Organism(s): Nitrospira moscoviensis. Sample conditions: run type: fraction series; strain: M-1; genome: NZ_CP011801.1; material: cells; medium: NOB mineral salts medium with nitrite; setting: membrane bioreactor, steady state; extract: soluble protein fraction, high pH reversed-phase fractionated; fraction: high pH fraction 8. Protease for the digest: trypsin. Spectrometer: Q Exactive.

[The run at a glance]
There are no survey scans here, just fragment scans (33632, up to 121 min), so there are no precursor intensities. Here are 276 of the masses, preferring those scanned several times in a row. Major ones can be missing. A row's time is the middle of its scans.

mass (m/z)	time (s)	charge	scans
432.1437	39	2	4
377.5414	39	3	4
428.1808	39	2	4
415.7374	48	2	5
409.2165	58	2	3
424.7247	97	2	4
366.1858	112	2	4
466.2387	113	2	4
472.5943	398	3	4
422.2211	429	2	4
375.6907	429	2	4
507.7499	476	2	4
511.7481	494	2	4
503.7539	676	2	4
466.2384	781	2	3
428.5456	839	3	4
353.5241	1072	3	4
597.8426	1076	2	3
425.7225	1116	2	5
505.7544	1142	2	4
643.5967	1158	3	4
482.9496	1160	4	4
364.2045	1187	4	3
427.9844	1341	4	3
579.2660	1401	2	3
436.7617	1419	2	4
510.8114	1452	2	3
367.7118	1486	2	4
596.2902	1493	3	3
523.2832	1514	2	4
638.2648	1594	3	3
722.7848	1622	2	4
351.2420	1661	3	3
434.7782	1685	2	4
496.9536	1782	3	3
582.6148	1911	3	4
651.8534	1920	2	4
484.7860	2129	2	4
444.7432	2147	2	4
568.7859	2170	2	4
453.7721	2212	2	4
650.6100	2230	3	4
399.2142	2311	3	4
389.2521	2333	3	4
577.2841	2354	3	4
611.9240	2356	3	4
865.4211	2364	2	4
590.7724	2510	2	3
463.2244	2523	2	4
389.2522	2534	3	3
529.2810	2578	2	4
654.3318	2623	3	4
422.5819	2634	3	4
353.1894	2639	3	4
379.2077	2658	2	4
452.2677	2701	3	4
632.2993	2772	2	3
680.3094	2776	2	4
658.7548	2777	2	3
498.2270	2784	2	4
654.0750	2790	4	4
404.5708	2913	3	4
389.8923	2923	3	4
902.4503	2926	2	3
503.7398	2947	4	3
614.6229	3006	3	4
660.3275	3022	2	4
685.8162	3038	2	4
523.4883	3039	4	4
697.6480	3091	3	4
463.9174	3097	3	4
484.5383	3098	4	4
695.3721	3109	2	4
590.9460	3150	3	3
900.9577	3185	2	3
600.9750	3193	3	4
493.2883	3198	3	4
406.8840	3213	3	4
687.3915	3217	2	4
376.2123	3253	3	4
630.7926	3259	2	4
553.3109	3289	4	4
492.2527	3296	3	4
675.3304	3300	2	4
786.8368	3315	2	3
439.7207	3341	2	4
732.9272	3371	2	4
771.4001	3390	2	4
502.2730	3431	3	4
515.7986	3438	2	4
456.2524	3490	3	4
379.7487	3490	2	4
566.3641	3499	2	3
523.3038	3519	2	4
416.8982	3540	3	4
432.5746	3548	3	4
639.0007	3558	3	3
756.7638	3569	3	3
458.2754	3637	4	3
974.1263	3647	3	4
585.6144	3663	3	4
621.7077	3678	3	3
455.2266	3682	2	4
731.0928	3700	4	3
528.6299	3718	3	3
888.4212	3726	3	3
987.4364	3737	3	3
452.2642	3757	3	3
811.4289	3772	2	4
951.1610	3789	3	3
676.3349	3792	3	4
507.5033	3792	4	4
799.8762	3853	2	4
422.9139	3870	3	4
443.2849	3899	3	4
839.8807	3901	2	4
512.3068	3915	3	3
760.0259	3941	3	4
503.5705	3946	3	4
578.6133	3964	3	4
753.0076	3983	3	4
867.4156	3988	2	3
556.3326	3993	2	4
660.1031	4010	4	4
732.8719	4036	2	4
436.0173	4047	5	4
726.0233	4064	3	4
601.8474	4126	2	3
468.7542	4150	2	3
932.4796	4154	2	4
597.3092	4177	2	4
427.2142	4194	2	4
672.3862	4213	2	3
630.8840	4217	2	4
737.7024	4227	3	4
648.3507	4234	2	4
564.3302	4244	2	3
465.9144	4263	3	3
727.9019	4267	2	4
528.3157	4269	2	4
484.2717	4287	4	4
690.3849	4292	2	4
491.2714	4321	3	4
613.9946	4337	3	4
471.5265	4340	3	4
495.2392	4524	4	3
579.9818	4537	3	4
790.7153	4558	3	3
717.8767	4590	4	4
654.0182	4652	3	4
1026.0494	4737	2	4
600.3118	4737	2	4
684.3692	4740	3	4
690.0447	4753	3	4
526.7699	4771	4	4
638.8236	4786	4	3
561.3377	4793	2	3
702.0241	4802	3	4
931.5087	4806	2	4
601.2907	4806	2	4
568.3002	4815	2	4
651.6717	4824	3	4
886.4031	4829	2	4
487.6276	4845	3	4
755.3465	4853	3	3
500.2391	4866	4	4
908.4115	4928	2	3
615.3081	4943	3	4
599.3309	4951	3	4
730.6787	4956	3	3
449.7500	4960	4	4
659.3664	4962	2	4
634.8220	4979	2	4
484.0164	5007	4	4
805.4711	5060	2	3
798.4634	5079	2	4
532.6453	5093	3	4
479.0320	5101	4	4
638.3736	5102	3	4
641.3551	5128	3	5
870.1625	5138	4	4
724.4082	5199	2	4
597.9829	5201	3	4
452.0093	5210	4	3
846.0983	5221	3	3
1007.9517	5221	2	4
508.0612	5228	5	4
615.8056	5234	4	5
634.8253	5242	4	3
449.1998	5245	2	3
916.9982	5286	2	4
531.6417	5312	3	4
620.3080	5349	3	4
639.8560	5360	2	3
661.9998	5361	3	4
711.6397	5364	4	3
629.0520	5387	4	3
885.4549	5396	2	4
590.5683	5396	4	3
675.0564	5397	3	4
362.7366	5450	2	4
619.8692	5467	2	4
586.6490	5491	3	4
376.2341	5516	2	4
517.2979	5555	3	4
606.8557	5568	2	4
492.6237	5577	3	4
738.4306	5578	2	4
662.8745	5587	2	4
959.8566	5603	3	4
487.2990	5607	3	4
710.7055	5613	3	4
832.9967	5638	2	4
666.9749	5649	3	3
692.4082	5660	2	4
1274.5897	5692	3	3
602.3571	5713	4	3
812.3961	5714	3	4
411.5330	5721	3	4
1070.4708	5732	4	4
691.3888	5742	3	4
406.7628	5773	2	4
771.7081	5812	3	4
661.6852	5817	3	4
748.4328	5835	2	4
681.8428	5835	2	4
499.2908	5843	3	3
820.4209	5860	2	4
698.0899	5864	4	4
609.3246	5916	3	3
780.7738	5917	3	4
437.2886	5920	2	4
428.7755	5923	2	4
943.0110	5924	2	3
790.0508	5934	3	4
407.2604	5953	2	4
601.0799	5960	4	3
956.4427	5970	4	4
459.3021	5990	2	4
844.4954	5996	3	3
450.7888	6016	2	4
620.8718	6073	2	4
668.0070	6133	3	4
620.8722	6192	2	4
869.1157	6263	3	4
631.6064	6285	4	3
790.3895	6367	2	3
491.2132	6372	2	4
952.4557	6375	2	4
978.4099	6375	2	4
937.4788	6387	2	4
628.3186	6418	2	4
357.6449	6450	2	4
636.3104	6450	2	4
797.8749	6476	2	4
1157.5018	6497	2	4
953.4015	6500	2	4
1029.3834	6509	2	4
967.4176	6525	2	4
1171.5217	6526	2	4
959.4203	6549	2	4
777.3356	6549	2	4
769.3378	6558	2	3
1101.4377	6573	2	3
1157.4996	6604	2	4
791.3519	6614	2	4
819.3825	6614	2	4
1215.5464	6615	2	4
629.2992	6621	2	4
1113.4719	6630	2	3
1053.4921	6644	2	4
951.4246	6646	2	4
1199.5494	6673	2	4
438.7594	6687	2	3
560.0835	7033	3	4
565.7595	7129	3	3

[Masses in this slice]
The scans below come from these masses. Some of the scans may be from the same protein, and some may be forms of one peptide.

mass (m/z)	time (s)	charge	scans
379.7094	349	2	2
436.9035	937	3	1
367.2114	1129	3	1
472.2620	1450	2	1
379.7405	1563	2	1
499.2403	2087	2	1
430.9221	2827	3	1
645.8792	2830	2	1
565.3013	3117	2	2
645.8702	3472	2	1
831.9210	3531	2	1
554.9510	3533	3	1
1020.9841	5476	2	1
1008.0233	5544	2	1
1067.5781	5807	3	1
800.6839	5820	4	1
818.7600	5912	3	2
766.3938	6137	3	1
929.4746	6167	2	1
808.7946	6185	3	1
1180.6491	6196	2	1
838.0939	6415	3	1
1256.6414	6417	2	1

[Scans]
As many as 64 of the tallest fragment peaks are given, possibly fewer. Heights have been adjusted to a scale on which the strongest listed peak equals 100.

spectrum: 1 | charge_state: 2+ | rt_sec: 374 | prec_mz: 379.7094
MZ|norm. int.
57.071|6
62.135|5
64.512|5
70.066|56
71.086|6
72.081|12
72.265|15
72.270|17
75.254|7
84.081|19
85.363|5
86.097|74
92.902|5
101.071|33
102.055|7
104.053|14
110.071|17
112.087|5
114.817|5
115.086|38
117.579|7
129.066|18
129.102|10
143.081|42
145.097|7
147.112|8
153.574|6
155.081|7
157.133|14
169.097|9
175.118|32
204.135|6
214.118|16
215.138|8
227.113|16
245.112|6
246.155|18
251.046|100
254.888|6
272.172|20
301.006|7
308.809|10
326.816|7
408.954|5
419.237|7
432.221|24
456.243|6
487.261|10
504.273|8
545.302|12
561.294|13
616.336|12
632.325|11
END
Peak identities: y1 = 175.12, y2 = 246.16, y4 = 432.22, y5 = 545.30, y6 = 616.34, b2 = 143.08, b3 = 214.12, a2 = 115.09, imm L/I = 86.10, imm E = 102.06, imm R-NH3 = 112.09
Sequences that fit:
1. AAALGEAR, probability 99%

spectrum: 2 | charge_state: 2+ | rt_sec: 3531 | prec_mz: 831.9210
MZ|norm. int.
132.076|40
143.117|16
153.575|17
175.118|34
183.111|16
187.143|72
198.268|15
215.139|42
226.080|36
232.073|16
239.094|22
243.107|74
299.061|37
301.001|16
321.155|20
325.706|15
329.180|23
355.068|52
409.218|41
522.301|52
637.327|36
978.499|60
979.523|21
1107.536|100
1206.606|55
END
Peak identities: y1 = 175.12, y3 = 409.22, y4 = 522.30, y5 = 637.33, y8 = 978.50, y9 = 1107.54, y10 = 1206.61, b2 = 215.14, b3 = 329.18, y2-NH3 = 321.16, a2 = 187.14, int NQ = 243.11
Sequences that fit:
1. TLNQVENQVDIAYR, probability 99%

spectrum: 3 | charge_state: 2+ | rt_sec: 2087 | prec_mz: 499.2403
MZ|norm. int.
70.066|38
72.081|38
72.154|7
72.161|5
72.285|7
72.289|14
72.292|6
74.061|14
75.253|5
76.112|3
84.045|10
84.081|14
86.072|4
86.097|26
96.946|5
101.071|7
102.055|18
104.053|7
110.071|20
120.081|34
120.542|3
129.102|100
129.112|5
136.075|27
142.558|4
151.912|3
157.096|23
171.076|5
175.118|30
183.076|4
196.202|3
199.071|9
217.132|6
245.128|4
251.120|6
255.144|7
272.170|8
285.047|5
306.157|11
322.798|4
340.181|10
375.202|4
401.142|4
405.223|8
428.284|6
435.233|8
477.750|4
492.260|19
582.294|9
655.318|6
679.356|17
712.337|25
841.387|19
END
Peak identities: y1 = 175.12, y2 = 306.16, y3 = 405.22, y4 = 492.26, y5 = 655.32, y6 = 712.34, y7 = 841.39, b2 = 157.10, a2 = 129.10, imm V = 72.08, imm E-H2O = 84.05, imm E = 102.06, imm M = 104.05, imm R = 129.11, imm Y = 136.08
Sequences that fit:
1. GVEGYSVMR, probability 99%

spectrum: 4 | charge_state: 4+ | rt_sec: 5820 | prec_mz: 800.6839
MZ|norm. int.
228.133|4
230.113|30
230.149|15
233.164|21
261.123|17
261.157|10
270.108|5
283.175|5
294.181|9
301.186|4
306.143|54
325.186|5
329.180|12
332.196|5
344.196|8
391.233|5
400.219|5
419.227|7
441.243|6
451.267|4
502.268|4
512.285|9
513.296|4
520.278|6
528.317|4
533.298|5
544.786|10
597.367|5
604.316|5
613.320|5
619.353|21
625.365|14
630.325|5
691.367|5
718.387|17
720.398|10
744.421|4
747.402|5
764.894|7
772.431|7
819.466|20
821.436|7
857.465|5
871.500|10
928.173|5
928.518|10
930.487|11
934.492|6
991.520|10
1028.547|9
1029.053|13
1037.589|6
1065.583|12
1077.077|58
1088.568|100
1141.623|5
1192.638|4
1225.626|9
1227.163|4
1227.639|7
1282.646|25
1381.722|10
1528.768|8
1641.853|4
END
Peak identities: y3 = 451.27, y5 = 619.35, y6 = 720.40, y7 = 819.47, y8 = 934.49, y9 = 991.52, y10 = 1088.57, y10(2+) = 544.79, y11 = 1225.63, y11(2+) = 613.32, y12 = 1282.65, y13 = 1381.72, y13(2+) = 691.37, y14 = 1528.77, y14(2+) = 764.89, y15 = 1641.85, y15(2+) = 821.44, y17(2+) = 930.49, y19(2+) = 1028.55, y20(2+) = 1077.08, y20(3+) = 718.39, y23(2+) = 1227.16, b3 = 306.14, b4 = 419.23, b5 = 520.28, b7 = 747.40, b14(2+) = 744.42, y11-H2O(2+) = 604.32, b5-H2O = 502.27, b6-H2O = 630.33, a4 = 391.23, int QV = 228.13, int TQ = 230.11, int TK = 230.15, int FI-CO = 233.16, int FI = 261.16, int PGD = 270.11, int ATK-H2O = 283.18, int PPV = 294.18, int ATK = 301.19, int TQV = 329.18, int AFI = 332.20, int PVF = 344.20, int TQVA = 400.22, int PPVFA = 512.29, int PVFAL = 528.32, int PPVFAL = 625.37, y19(2+) isotope = 1029.05
Sequences that fit:
1. SAFITQVATKPPVFALFVGHPGDVTPAYLR, probability 99%

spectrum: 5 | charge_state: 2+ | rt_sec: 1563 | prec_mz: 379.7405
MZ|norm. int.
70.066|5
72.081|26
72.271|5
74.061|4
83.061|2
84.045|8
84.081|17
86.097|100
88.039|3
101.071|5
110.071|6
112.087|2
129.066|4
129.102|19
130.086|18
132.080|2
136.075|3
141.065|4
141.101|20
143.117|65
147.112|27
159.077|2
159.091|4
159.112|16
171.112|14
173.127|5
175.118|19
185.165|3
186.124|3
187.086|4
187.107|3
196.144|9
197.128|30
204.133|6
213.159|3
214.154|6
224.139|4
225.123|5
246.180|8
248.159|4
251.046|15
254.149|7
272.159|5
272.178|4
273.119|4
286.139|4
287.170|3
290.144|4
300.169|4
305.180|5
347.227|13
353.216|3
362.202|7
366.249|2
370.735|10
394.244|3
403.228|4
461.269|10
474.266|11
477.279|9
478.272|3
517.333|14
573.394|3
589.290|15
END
Peak identities: y1 = 147.11, y2 = 246.18, y3 = 347.23, y5 = 517.33, y1-H2O = 129.10, y1-NH3 = 130.09, b2-H2O = 224.14, b2-NH3 = 225.12, b4-H2O = 394.24, a1 = 101.07, a2 = 214.15, precursor-H2O(2+) = 370.74, int GLT-H2O = 254.15, int GLT = 272.16, imm V = 72.08, imm T = 74.06, imm Q-NH3 = 84.05, imm K-NH3 = 84.08, imm L/I = 86.10
Sequences that fit:
1. QLGLTVK, probability 90%

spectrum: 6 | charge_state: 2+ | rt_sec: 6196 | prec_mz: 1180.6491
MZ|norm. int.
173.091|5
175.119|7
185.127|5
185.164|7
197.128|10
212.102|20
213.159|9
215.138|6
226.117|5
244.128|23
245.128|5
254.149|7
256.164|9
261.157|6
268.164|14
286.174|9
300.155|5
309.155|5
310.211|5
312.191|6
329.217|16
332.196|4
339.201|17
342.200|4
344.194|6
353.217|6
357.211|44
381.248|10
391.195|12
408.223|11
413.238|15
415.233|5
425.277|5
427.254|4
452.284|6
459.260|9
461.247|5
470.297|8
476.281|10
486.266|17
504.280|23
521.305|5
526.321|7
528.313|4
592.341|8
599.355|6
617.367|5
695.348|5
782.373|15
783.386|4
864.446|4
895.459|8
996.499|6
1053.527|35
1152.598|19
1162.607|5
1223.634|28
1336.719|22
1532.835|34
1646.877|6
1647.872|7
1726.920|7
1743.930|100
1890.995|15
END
Peak identities: y1 = 175.12, y4 = 461.25, y6 = 695.35, y7 = 782.37, y8 = 895.46, y9 = 996.50, y10 = 1053.53, y11 = 1152.60, y12 = 1223.63, y13 = 1336.72, y15 = 1532.84, y16 = 1646.88, y17 = 1743.93, y18 = 1891.00, b2 = 215.14, b3 = 286.17, b4 = 357.21, b5 = 470.30, b6 = 617.37, y17-NH3 = 1726.92, b2-H2O = 197.13, b3-H2O = 268.16, b4-H2O = 339.20, b5-H2O = 452.28, b6-H2O = 599.36, a4 = 329.22, int TA = 173.09, int AL = 185.13, int PN = 212.10, int TAA-H2O = 226.12, int TAA = 244.13, int FP = 245.13, int AAL = 256.16, int LF = 261.16, int PNP = 309.16, int PVL = 310.21, int ALF = 332.20, int PVLA = 381.25, int PNPV = 408.22, int PNPVL = 521.31, int PNPVLA = 592.34, y16 isotope = 1647.87
Sequences that fit:
1. ITAALFPNPVLAVGTISSFTQGR, probability 99%
Likely interfering peptide: LVEAIIKPFKLDEVKDALLEIGIQGMTVTEVK (3+, m/z 1180.67): b2 = 213.16, b3 = 342.20, b4 = 413.24, b5 = 526.32, y8 = 864.45, y11 = 1162.61

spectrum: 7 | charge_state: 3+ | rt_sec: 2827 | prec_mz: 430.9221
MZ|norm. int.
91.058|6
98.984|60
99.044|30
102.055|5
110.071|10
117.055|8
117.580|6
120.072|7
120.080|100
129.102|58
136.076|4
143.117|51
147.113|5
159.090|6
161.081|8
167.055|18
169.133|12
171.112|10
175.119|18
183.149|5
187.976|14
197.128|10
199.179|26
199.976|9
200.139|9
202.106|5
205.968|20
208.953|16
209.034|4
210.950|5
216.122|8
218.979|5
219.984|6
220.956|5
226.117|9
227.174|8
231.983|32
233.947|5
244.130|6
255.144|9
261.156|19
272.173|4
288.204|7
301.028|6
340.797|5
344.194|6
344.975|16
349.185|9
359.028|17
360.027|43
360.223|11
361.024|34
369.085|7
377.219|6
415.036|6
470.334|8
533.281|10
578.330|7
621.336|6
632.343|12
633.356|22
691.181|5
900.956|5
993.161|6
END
Peak identities: y1 = 147.11, y2 = 261.16, y3 = 360.22, y5 = 578.33, b2 = 171.11, y1-H2O = 129.10, y2-NH3 = 244.13, a2 = 143.12, int PVF = 344.19, imm F = 120.08
Sequences that fit:
1. GIAKPVFFAVNK, probability 90%

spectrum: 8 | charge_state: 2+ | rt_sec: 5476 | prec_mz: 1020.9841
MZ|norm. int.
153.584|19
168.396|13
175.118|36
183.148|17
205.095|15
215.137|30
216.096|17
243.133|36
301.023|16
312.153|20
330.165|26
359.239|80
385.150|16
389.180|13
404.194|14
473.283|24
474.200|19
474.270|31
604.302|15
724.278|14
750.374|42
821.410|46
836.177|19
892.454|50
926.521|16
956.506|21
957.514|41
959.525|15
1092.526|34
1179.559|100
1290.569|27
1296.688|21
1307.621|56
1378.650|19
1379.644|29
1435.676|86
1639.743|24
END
Peak identities: y1 = 175.12, y3 = 359.24, y4 = 474.27, y6 = 750.37, y7 = 821.41, y8 = 892.45, y10 = 1092.53, y11 = 1179.56, y12 = 1307.62, y13 = 1378.65, y14 = 1435.68, b2 = 243.13, b3 = 330.17, b3-H2O = 312.15, a2 = 215.14, int GF = 205.10, int QS = 216.10, int FGAQ = 404.19, y13 isotope = 1379.64
Sequences that fit:
1. IESAGFGAQSAEAAFEDAIR as its M+1 isotope, probability 99%

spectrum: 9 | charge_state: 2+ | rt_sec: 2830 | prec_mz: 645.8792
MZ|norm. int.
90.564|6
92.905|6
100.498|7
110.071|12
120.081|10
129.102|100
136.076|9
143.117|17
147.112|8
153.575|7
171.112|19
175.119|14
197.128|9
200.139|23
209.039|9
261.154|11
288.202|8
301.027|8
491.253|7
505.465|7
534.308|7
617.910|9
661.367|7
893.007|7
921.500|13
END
Same neutral mass as scan 7, in a different charge state and at about the same time. Shared peaks include scan 7's b2, y1 and y2.
Peak identities: y1 = 147.11, y2 = 261.15, b2 = 171.11, y1-H2O = 129.10, a2 = 143.12, imm F = 120.08
Sequences that fit:
1. GIAKPVFFAVNK, probability 90%

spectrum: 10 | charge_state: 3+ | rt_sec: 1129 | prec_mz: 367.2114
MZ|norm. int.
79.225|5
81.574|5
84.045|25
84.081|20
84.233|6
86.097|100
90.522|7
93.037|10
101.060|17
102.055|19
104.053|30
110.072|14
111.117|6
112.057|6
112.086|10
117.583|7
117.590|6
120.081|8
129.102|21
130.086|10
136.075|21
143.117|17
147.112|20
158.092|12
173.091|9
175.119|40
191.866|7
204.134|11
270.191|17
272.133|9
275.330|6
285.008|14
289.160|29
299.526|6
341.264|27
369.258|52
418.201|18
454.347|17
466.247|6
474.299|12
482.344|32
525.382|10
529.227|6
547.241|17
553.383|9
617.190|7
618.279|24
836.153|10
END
Peak identities: y1 = 175.12, y2 = 289.16, y3 = 418.20, y4 = 547.24, y5 = 618.28, b2 = 270.19, b3 = 369.26, b4 = 482.34, b5 = 553.38, y1-NH3 = 158.09, y2-NH3 = 272.13, y4-H2O = 529.23, a3 = 341.26, a4 = 454.35, a5 = 525.38, imm E-H2O = 84.05, imm L/I = 86.10, imm E = 102.06, imm R-NH3 = 112.09
Sequences that fit:
1. RLVLAEENR, probability 99%

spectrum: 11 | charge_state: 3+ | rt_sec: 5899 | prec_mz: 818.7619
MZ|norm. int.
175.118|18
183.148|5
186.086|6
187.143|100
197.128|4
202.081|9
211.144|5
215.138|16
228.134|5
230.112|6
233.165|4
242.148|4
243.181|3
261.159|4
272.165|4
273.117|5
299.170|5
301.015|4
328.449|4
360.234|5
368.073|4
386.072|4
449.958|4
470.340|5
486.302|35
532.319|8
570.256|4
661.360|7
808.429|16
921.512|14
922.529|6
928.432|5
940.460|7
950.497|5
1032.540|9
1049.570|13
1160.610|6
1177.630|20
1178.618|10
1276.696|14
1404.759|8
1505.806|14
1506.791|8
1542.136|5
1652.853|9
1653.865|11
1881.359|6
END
Peak identities: y1 = 175.12, y3 = 360.23, y5 = 532.32, y6 = 661.36, y7 = 808.43, y8 = 921.51, y9 = 1049.57, y10 = 1177.63, y11 = 1276.70, y12 = 1404.76, y13 = 1505.81, b2 = 215.14, y9-NH3 = 1032.54, y10-NH3 = 1160.61, b2-H2O = 197.13, a2 = 187.14, int GQ = 186.09, int SN = 202.08, int QV = 228.13, int TQ = 230.11, int LF-CO = 233.17, int QL = 242.15, int LF = 261.16, int SGQ = 273.12, int GQL = 299.17
Sequences that fit:
1. TISNSGQLFTQVQQLFETAGKR as its M+1 isotope, probability 98%

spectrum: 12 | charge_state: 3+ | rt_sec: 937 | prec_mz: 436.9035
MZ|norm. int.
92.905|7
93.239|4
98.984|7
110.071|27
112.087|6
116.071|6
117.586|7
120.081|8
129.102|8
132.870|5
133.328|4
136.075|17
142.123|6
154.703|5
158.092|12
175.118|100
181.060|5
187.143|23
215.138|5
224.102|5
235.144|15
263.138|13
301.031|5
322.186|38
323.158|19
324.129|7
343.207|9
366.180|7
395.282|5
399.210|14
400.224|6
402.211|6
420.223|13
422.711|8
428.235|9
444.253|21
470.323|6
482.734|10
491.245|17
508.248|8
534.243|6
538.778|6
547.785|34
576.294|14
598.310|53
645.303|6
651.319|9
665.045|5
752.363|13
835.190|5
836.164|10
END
Peak identities: y1 = 175.12, y3 = 343.21, y4 = 444.25, y7(2+) = 422.71, y8(2+) = 491.25, y9(2+) = 547.79, y10(2+) = 598.31, y10(3+) = 399.21, b2 = 215.14, y1-NH3 = 158.09, y8-NH3(2+) = 482.73, y9-H2O(2+) = 538.78, a2 = 187.14, imm H = 110.07, imm R-NH3 = 112.09
Sequences that fit:
1. ITLHREDTPAR, probability 99%

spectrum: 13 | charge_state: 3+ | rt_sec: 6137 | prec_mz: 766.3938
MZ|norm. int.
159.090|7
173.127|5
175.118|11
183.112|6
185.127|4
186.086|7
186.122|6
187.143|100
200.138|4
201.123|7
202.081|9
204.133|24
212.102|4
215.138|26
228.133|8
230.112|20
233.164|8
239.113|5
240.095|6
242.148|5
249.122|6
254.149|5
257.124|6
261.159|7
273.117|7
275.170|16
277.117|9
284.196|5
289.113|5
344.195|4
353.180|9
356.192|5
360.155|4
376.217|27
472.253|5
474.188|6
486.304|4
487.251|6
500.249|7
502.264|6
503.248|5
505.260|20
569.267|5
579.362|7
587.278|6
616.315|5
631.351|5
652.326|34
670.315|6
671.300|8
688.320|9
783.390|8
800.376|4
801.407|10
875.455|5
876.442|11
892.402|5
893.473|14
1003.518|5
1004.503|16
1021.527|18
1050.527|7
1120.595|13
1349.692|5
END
Peak identities: y2 = 204.13, y3 = 275.17, y4 = 376.22, y5 = 505.26, y6 = 652.33, y8 = 893.47, y9 = 1021.53, y10 = 1120.60, y12 = 1349.69, b2 = 215.14, b5 = 503.25, b7 = 688.32, b8 = 801.41, y2-H2O = 186.12, y5-H2O = 487.25, y8-H2O = 875.46, y8-NH3 = 876.44, y9-H2O = 1003.52, y9-NH3 = 1004.50, y9-H2O(2+) = 502.26, y11-NH3(2+) = 616.32, b7-H2O = 670.32, b7-NH3 = 671.30, b8-H2O = 783.39, a2 = 187.14, int IS-CO = 173.13, int IS-H2O = 183.11, int GQ = 186.09, int QV-CO = 200.14, int IS = 201.12, int SN = 202.08, int TQ-H2O = 212.10, int QV = 228.13, int TQ = 230.11, int LF-CO = 233.16, int QL = 242.15, int FT = 249.12, int QQ = 257.12, int LF = 261.16, int SGQ = 273.12, int FE = 277.12, int SNS = 289.11, int QVQ = 356.19
Sequences that fit:
1. TISNSGQLFTQVQQLFETAGK, probability 99%

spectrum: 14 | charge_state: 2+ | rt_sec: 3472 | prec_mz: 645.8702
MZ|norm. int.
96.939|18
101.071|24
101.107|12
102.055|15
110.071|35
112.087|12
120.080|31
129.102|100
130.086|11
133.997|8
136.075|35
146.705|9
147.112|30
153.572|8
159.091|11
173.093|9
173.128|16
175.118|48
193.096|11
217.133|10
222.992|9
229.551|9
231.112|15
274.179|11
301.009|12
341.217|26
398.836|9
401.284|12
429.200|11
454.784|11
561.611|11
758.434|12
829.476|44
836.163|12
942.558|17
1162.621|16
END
Peak identities: y1 = 175.12, y3 = 401.28, y6 = 758.43, y7 = 829.48, y8 = 942.56, a1 = 101.11, imm E = 102.06, imm R-NH3 = 112.09, imm Y = 136.08
Sequences that fit:
1. KGYIAEIDLIR, probability 99%

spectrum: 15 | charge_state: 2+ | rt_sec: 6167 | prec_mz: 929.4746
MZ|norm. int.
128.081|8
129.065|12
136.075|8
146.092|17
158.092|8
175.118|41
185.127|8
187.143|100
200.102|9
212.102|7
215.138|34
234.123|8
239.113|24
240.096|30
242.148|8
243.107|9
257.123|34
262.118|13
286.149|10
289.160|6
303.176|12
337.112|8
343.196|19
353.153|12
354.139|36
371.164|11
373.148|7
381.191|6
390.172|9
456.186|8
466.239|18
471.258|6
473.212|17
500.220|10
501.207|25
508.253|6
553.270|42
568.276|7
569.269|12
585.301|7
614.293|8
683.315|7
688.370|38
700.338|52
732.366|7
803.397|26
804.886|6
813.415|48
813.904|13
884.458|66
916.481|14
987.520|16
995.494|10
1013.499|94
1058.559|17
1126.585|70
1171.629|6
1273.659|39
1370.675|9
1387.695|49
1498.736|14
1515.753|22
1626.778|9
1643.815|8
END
Peak identities: y1 = 175.12, y2 = 303.18, y3 = 466.24, y4 = 553.27, y5 = 700.34, y6 = 813.42, y7 = 884.46, y8 = 1013.50, y9 = 1126.59, y10 = 1273.66, y11 = 1387.70, y12 = 1515.75, y13 = 1643.82, b2 = 215.14, b3 = 343.20, b4 = 471.26, b5 = 585.30, b6 = 732.37, y1-NH3 = 158.09, y2-NH3 = 286.15, y5-NH3 = 683.32, y8-H2O = 995.49, y11-NH3 = 1370.68, y12-NH3 = 1498.74, y13-NH3 = 1626.78, y13-NH3(2+) = 813.90, b5-NH3 = 568.28, a2 = 187.14, int AL = 185.13, int NF-CO = 234.12, int IQ = 242.15, int QN = 243.11, int QQ = 257.12, int NF = 262.12, int QQN = 371.16, imm Y = 136.08
Sequences that fit:
1. TIQQNFIEALFSYQR, probability 99%

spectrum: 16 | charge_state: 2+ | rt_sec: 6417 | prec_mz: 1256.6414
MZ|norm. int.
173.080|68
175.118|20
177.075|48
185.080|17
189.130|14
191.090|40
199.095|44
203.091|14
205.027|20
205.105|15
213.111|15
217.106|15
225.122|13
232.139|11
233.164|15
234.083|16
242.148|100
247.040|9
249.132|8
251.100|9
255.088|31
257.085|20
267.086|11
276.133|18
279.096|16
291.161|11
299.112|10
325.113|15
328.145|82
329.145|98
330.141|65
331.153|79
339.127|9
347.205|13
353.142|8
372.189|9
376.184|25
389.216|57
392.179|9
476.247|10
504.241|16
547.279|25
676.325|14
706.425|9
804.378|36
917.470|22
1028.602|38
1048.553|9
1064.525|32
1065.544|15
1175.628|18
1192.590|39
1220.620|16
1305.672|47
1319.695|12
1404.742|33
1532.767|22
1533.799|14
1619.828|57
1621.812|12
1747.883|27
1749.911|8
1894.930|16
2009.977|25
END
Peak identities: y1 = 175.12, y3 = 347.21, y4 = 476.25, y5 = 547.28, y6 = 676.33, y7 = 804.38, y8 = 917.47, y9 = 1064.53, y10 = 1192.59, y11 = 1305.67, y12 = 1404.74, y14 = 1619.83, y15 = 1747.88, y17 = 2009.98, b2 = 242.15, b3 = 389.22, b11 = 1319.70, b2-NH3 = 225.12, b3-NH3 = 372.19, int QEA = 329.15, int FID = 376.18, int QFID = 504.24
Sequences that fit:
1. LQFIDFQSQVIQFIQEAETAR as its M+1 isotope, probability 99%

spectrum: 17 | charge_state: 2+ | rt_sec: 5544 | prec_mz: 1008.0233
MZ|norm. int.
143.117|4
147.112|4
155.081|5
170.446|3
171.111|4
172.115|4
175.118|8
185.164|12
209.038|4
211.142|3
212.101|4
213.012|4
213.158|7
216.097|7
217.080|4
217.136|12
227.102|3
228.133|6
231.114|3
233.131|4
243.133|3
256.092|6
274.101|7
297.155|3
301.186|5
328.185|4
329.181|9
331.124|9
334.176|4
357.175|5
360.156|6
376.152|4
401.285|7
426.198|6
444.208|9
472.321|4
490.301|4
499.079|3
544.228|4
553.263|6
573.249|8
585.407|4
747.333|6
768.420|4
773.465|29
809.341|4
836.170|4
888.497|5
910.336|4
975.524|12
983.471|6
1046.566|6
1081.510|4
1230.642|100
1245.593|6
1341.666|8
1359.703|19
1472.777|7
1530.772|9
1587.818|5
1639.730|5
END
Peak identities: y1 = 175.12, y3 = 401.29, y4 = 472.32, y5 = 585.41, y7 = 773.47, y8 = 888.50, y9 = 975.52, y10 = 1046.57, y12 = 1230.64, y14 = 1472.78, b2 = 213.16, b3 = 328.19, y13-H2O = 1341.67, a2 = 185.16, int GL-CO = 143.12, int GL = 171.11, int TGG = 216.10, int DT = 217.08, int EP = 227.10, int GGL = 228.13, int LE = 243.13, int DTG-H2O = 256.09, int DTG = 274.10, int TGGL = 329.18, int DTGG = 331.12, int GGLE = 357.18
Sequences that fit:
1. LVDTGGLEPSASDGMLALIR, probability 99%

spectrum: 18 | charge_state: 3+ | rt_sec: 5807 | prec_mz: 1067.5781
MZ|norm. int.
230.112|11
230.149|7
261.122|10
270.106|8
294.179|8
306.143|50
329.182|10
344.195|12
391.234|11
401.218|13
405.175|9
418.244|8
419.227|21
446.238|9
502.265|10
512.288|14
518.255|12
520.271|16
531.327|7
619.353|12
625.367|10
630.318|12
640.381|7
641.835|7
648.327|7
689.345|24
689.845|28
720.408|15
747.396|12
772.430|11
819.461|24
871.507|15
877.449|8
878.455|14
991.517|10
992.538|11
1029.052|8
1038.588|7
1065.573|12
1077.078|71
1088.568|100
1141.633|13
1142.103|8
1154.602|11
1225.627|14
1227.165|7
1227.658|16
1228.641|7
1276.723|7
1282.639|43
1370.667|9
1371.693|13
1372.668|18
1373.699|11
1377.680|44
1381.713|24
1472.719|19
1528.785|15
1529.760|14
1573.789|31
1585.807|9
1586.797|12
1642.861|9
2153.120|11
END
Peak identities: y5 = 619.35, y6 = 720.41, y7 = 819.46, y9 = 991.52, y10 = 1088.57, y11 = 1225.63, y12 = 1282.64, y12(2+) = 641.84, y13 = 1381.71, y14 = 1528.79, y20(2+) = 1077.08, y23(2+) = 1227.17, b3 = 306.14, b4 = 419.23, b5 = 520.27, b6 = 648.33, b7 = 747.40, b4-H2O = 401.22, b5-H2O = 502.27, b6-H2O = 630.32, a4 = 391.23, int TQ = 230.11, int TK = 230.15, int PGD = 270.11, int PPV = 294.18, int TQV = 329.18, int PVF = 344.20, int PPVFA = 512.29, int PPVFAL = 625.37, y23(2+) isotope = 1227.66
Sequences that fit:
1. SAFITQVATKPPVFALFVGHPGDVTPAYLR as its M+1 isotope, probability 99%

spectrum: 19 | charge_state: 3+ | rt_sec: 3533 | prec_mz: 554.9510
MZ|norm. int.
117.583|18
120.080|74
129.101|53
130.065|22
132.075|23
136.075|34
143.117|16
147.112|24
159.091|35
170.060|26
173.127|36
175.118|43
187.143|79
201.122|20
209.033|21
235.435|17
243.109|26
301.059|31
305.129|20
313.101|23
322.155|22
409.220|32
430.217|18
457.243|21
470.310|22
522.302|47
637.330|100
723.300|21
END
The same neutral mass as scan 2, in a different charge state and at about the same time. The peaks in common include that scan's y1, y3, y4 and y5.
Peak identities: y1 = 175.12, y3 = 409.22, y4 = 522.30, y5 = 637.33, b4 = 457.24, a2 = 187.14, imm Y = 136.08
Sequences that fit:
1. TLNQVENQVDIAYR, probability 90%

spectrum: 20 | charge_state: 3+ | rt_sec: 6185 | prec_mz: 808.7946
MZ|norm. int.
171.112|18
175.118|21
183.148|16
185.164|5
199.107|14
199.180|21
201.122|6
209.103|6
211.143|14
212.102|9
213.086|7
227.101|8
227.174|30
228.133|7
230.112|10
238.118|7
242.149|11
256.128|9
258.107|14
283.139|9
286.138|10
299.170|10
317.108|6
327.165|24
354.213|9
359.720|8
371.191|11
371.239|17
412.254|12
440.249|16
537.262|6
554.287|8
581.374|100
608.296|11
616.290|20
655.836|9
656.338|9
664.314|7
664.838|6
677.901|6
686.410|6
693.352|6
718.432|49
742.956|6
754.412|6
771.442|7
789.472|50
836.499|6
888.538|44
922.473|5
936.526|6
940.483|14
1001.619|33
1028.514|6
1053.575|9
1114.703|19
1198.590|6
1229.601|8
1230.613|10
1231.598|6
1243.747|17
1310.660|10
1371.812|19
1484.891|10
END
Peak identities: y1 = 175.12, y3 = 371.24, y5 = 581.37, y6 = 718.43, y6(2+) = 359.72, y7 = 789.47, y8 = 888.54, y9 = 1001.62, y10 = 1114.70, y11 = 1243.75, y12 = 1371.81, y12(2+) = 686.41, y13 = 1484.89, y13(2+) = 742.96, y16(2+) = 936.53, b2 = 211.14, b5 = 440.25, b8 = 754.41, b9 = 940.48, b10 = 1053.58, b12 = 1310.66, y3-NH3 = 354.21, y12-NH3(2+) = 677.90, b9-H2O = 922.47, a2 = 183.15, a5 = 412.25, int VA = 171.11, int PT = 199.11, int LL-CO = 199.18, int AH = 209.10, int TGA-H2O = 212.10, int LL = 227.17, int LN = 228.13, int TGA = 230.11, int PTG-H2O = 238.12, int LQ = 242.15, int PTG = 256.13, int QE = 258.11, int ALN = 299.17, int PTGA = 327.17, int LQE = 371.19, int PTGALN = 554.29
Sequences that fit:
1. IPTGALNSWLQELLVAHPLPVR, probability 99%

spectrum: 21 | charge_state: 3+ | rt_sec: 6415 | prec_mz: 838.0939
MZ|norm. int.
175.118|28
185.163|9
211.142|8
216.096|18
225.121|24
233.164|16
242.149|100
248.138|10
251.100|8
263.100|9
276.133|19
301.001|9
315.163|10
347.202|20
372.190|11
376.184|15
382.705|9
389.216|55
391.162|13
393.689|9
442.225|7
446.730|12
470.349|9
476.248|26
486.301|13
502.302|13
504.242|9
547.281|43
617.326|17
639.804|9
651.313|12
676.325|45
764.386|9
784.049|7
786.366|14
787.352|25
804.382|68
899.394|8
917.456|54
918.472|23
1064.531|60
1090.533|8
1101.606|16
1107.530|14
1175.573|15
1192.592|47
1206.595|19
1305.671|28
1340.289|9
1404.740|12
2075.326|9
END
Peak identities: y1 = 175.12, y3 = 347.20, y4 = 476.25, y5 = 547.28, y6 = 676.33, y7 = 804.38, y8 = 917.46, y9 = 1064.53, y10 = 1192.59, y11 = 1305.67, y12 = 1404.74, b2 = 242.15, b3 = 389.22, b4 = 502.30, b5 = 617.33, b6 = 764.39, b9 = 1107.53, b10 = 1206.60, y7-H2O = 786.37, y7-NH3 = 787.35, y7-H2O(2+) = 393.69, y10-NH3 = 1175.57, b2-NH3 = 225.12, b3-NH3 = 372.19, int QS = 216.10, int QF-CO = 248.14, int DF = 263.10, int QF = 276.13, int SQV = 315.16, int FID = 376.18, int DFQ = 391.16, int IQEA = 442.23, int QFID = 504.24
Sequences that fit:
1. LQFIDFQSQVIQFIQEAETAR as its M+1 isotope, probability 95%

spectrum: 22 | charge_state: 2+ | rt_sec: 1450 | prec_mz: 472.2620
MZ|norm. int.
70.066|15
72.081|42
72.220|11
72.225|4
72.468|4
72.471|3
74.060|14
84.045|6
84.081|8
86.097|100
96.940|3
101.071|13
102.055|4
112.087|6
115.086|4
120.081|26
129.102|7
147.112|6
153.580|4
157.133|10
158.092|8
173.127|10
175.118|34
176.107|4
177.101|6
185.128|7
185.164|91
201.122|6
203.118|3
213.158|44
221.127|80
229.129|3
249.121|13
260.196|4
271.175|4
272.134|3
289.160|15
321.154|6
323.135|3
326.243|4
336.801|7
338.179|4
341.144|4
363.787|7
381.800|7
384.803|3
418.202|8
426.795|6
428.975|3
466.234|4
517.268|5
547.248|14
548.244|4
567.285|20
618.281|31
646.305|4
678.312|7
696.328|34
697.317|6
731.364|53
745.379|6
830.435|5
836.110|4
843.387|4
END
Compared with scan 10, the neutral mass is about 156.10 Da lighter. The peaks in common include that scan's y1, y2, y3, y4 and y5. Moved by the same mass: that scan's b3 to 213.16 (b2 here), b4 to 326.24 (b3 here).
Peak identities: y1 = 175.12, y2 = 289.16, y3 = 418.20, y4 = 547.25, y5 = 618.28, y6 = 731.36, y7 = 830.44, b2 = 213.16, b3 = 326.24, y1-NH3 = 158.09, y2-NH3 = 272.13, a2 = 185.16, int LA-CO = 157.13, int LA = 185.13, imm V = 72.08, imm E-H2O = 84.05, imm L/I = 86.10, imm E = 102.06, imm R-NH3 = 112.09
Sequences that fit:
1. LVLAEENR, probability 99%

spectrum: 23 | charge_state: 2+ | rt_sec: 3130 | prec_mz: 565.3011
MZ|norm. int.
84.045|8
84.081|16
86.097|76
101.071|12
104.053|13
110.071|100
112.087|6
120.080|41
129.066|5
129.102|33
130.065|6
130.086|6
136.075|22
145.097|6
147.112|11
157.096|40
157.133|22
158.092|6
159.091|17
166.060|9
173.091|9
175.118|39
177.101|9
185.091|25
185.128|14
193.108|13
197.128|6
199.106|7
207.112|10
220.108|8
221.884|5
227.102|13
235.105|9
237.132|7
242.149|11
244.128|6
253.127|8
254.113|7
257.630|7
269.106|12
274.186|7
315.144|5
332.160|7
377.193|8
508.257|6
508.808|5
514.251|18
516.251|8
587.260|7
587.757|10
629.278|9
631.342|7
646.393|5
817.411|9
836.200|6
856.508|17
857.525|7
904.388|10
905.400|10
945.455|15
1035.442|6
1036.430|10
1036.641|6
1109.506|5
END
Peak identities: y1 = 175.12, y2 = 274.19, y5 = 631.34, y6 = 817.41, b2 = 185.13, b3 = 242.15, y1-NH3 = 158.09, a2 = 157.13, int GAW = 315.14, imm E-H2O = 84.05, imm L/I = 86.10, imm R-NH3 = 112.09, imm W = 159.09
Sequences that fit:
1. LAGAWVEEVR, probability 99%
Likely interfering peptide: SPSFVHMGAFDHMAR (3+, m/z 563.92): b2 = 185.09, y3 = 377.19, y4 = 514.25, y5 = 629.28, y9 = 1035.44

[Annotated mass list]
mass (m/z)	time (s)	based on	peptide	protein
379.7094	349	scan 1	AAALGEAR	Uncharacterized protein (A0A0K2G8E1)
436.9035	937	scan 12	ITLHREDTPAR	STAS domain-containing protein (A0A0K2G7B0)
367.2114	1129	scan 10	RLVLAEENR	Putative Outer membrane protein TolC (A0A0K2GDZ7)
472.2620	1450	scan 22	LVLAEENR	Putative Outer membrane protein TolC (A0A0K2GDZ7)
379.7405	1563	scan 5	QLGLTVK	Putative Outer membrane protein TolC (A0A0K2GDZ7)
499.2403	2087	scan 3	GVEGYSVMR	der
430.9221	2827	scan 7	GIAKPVFFAVNK	der
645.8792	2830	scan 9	GIAKPVFFAVNK	der
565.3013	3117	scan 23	LAGAWVEEVR	STAS domain-containing protein (A0A0K2G7B0)
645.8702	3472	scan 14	KGYIAEIDLIR	Putative Outer membrane protein TolC (A0A0K2GDZ7)
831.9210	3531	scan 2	TLNQVENQVDIAYR	Putative Outer membrane protein TolC (A0A0K2GDZ7)
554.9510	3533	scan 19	TLNQVENQVDIAYR	Putative Outer membrane protein TolC (A0A0K2GDZ7)
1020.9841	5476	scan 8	IESAGFGAQSAEAAFEDAIR as its M+1 isotope	Putative Outer membrane protein TolC (A0A0K2GDZ7)
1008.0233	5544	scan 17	LVDTGGLEPSASDGMLALIR	der
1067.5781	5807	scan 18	SAFITQVATKPPVFALFVGHPGDVTPAYLR as its M+1 isotope	der
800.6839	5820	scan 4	SAFITQVATKPPVFALFVGHPGDVTPAYLR	der
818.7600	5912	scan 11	TISNSGQLFTQVQQLFETAGKR as its M+1 isotope	Putative Outer membrane protein TolC (A0A0K2GDZ7)
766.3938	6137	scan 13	TISNSGQLFTQVQQLFETAGK	Putative Outer membrane protein TolC (A0A0K2GDZ7)
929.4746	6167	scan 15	TIQQNFIEALFSYQR	Putative Outer membrane protein TolC (A0A0K2GDZ7)
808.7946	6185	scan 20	IPTGALNSWLQELLVAHPLPVR	der
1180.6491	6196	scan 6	ITAALFPNPVLAVGTISSFTQGR	Putative Outer membrane protein TolC (A0A0K2GDZ7)
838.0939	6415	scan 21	LQFIDFQSQVIQFIQEAETAR as its M+1 isotope	Putative Outer membrane protein TolC (A0A0K2GDZ7)
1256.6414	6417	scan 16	LQFIDFQSQVIQFIQEAETAR as its M+1 isotope	Putative Outer membrane protein TolC (A0A0K2GDZ7)

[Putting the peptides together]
- Scans 2, 5, 6, 8, 10, 11, 13, 14, 15, 16, 19, 21 and 22: 11 peptides of Putative Outer membrane protein TolC (NITMOv2_2412, A0A0K2GDZ7). These scans cover residues 83-127, 131-157, 169-177, 193-203, 206-226, 350-363 and 413-427 of its 442 residues.
- Scans 3, 4, 7, 9, 17, 18 and 20: 5 peptides of GTPase Der (der, A0A0K2GJ36). These scans cover residues 66-85, 121-132, 254-262, 366-387 and 397-426 of its 450 residues.
- Scans 12 and 23: 2 peptides of STAS domain-containing protein (NITMOv2_0023, A0A0K2G7B0). These scans cover residues 4-14 and 21-30 of its 91 residues.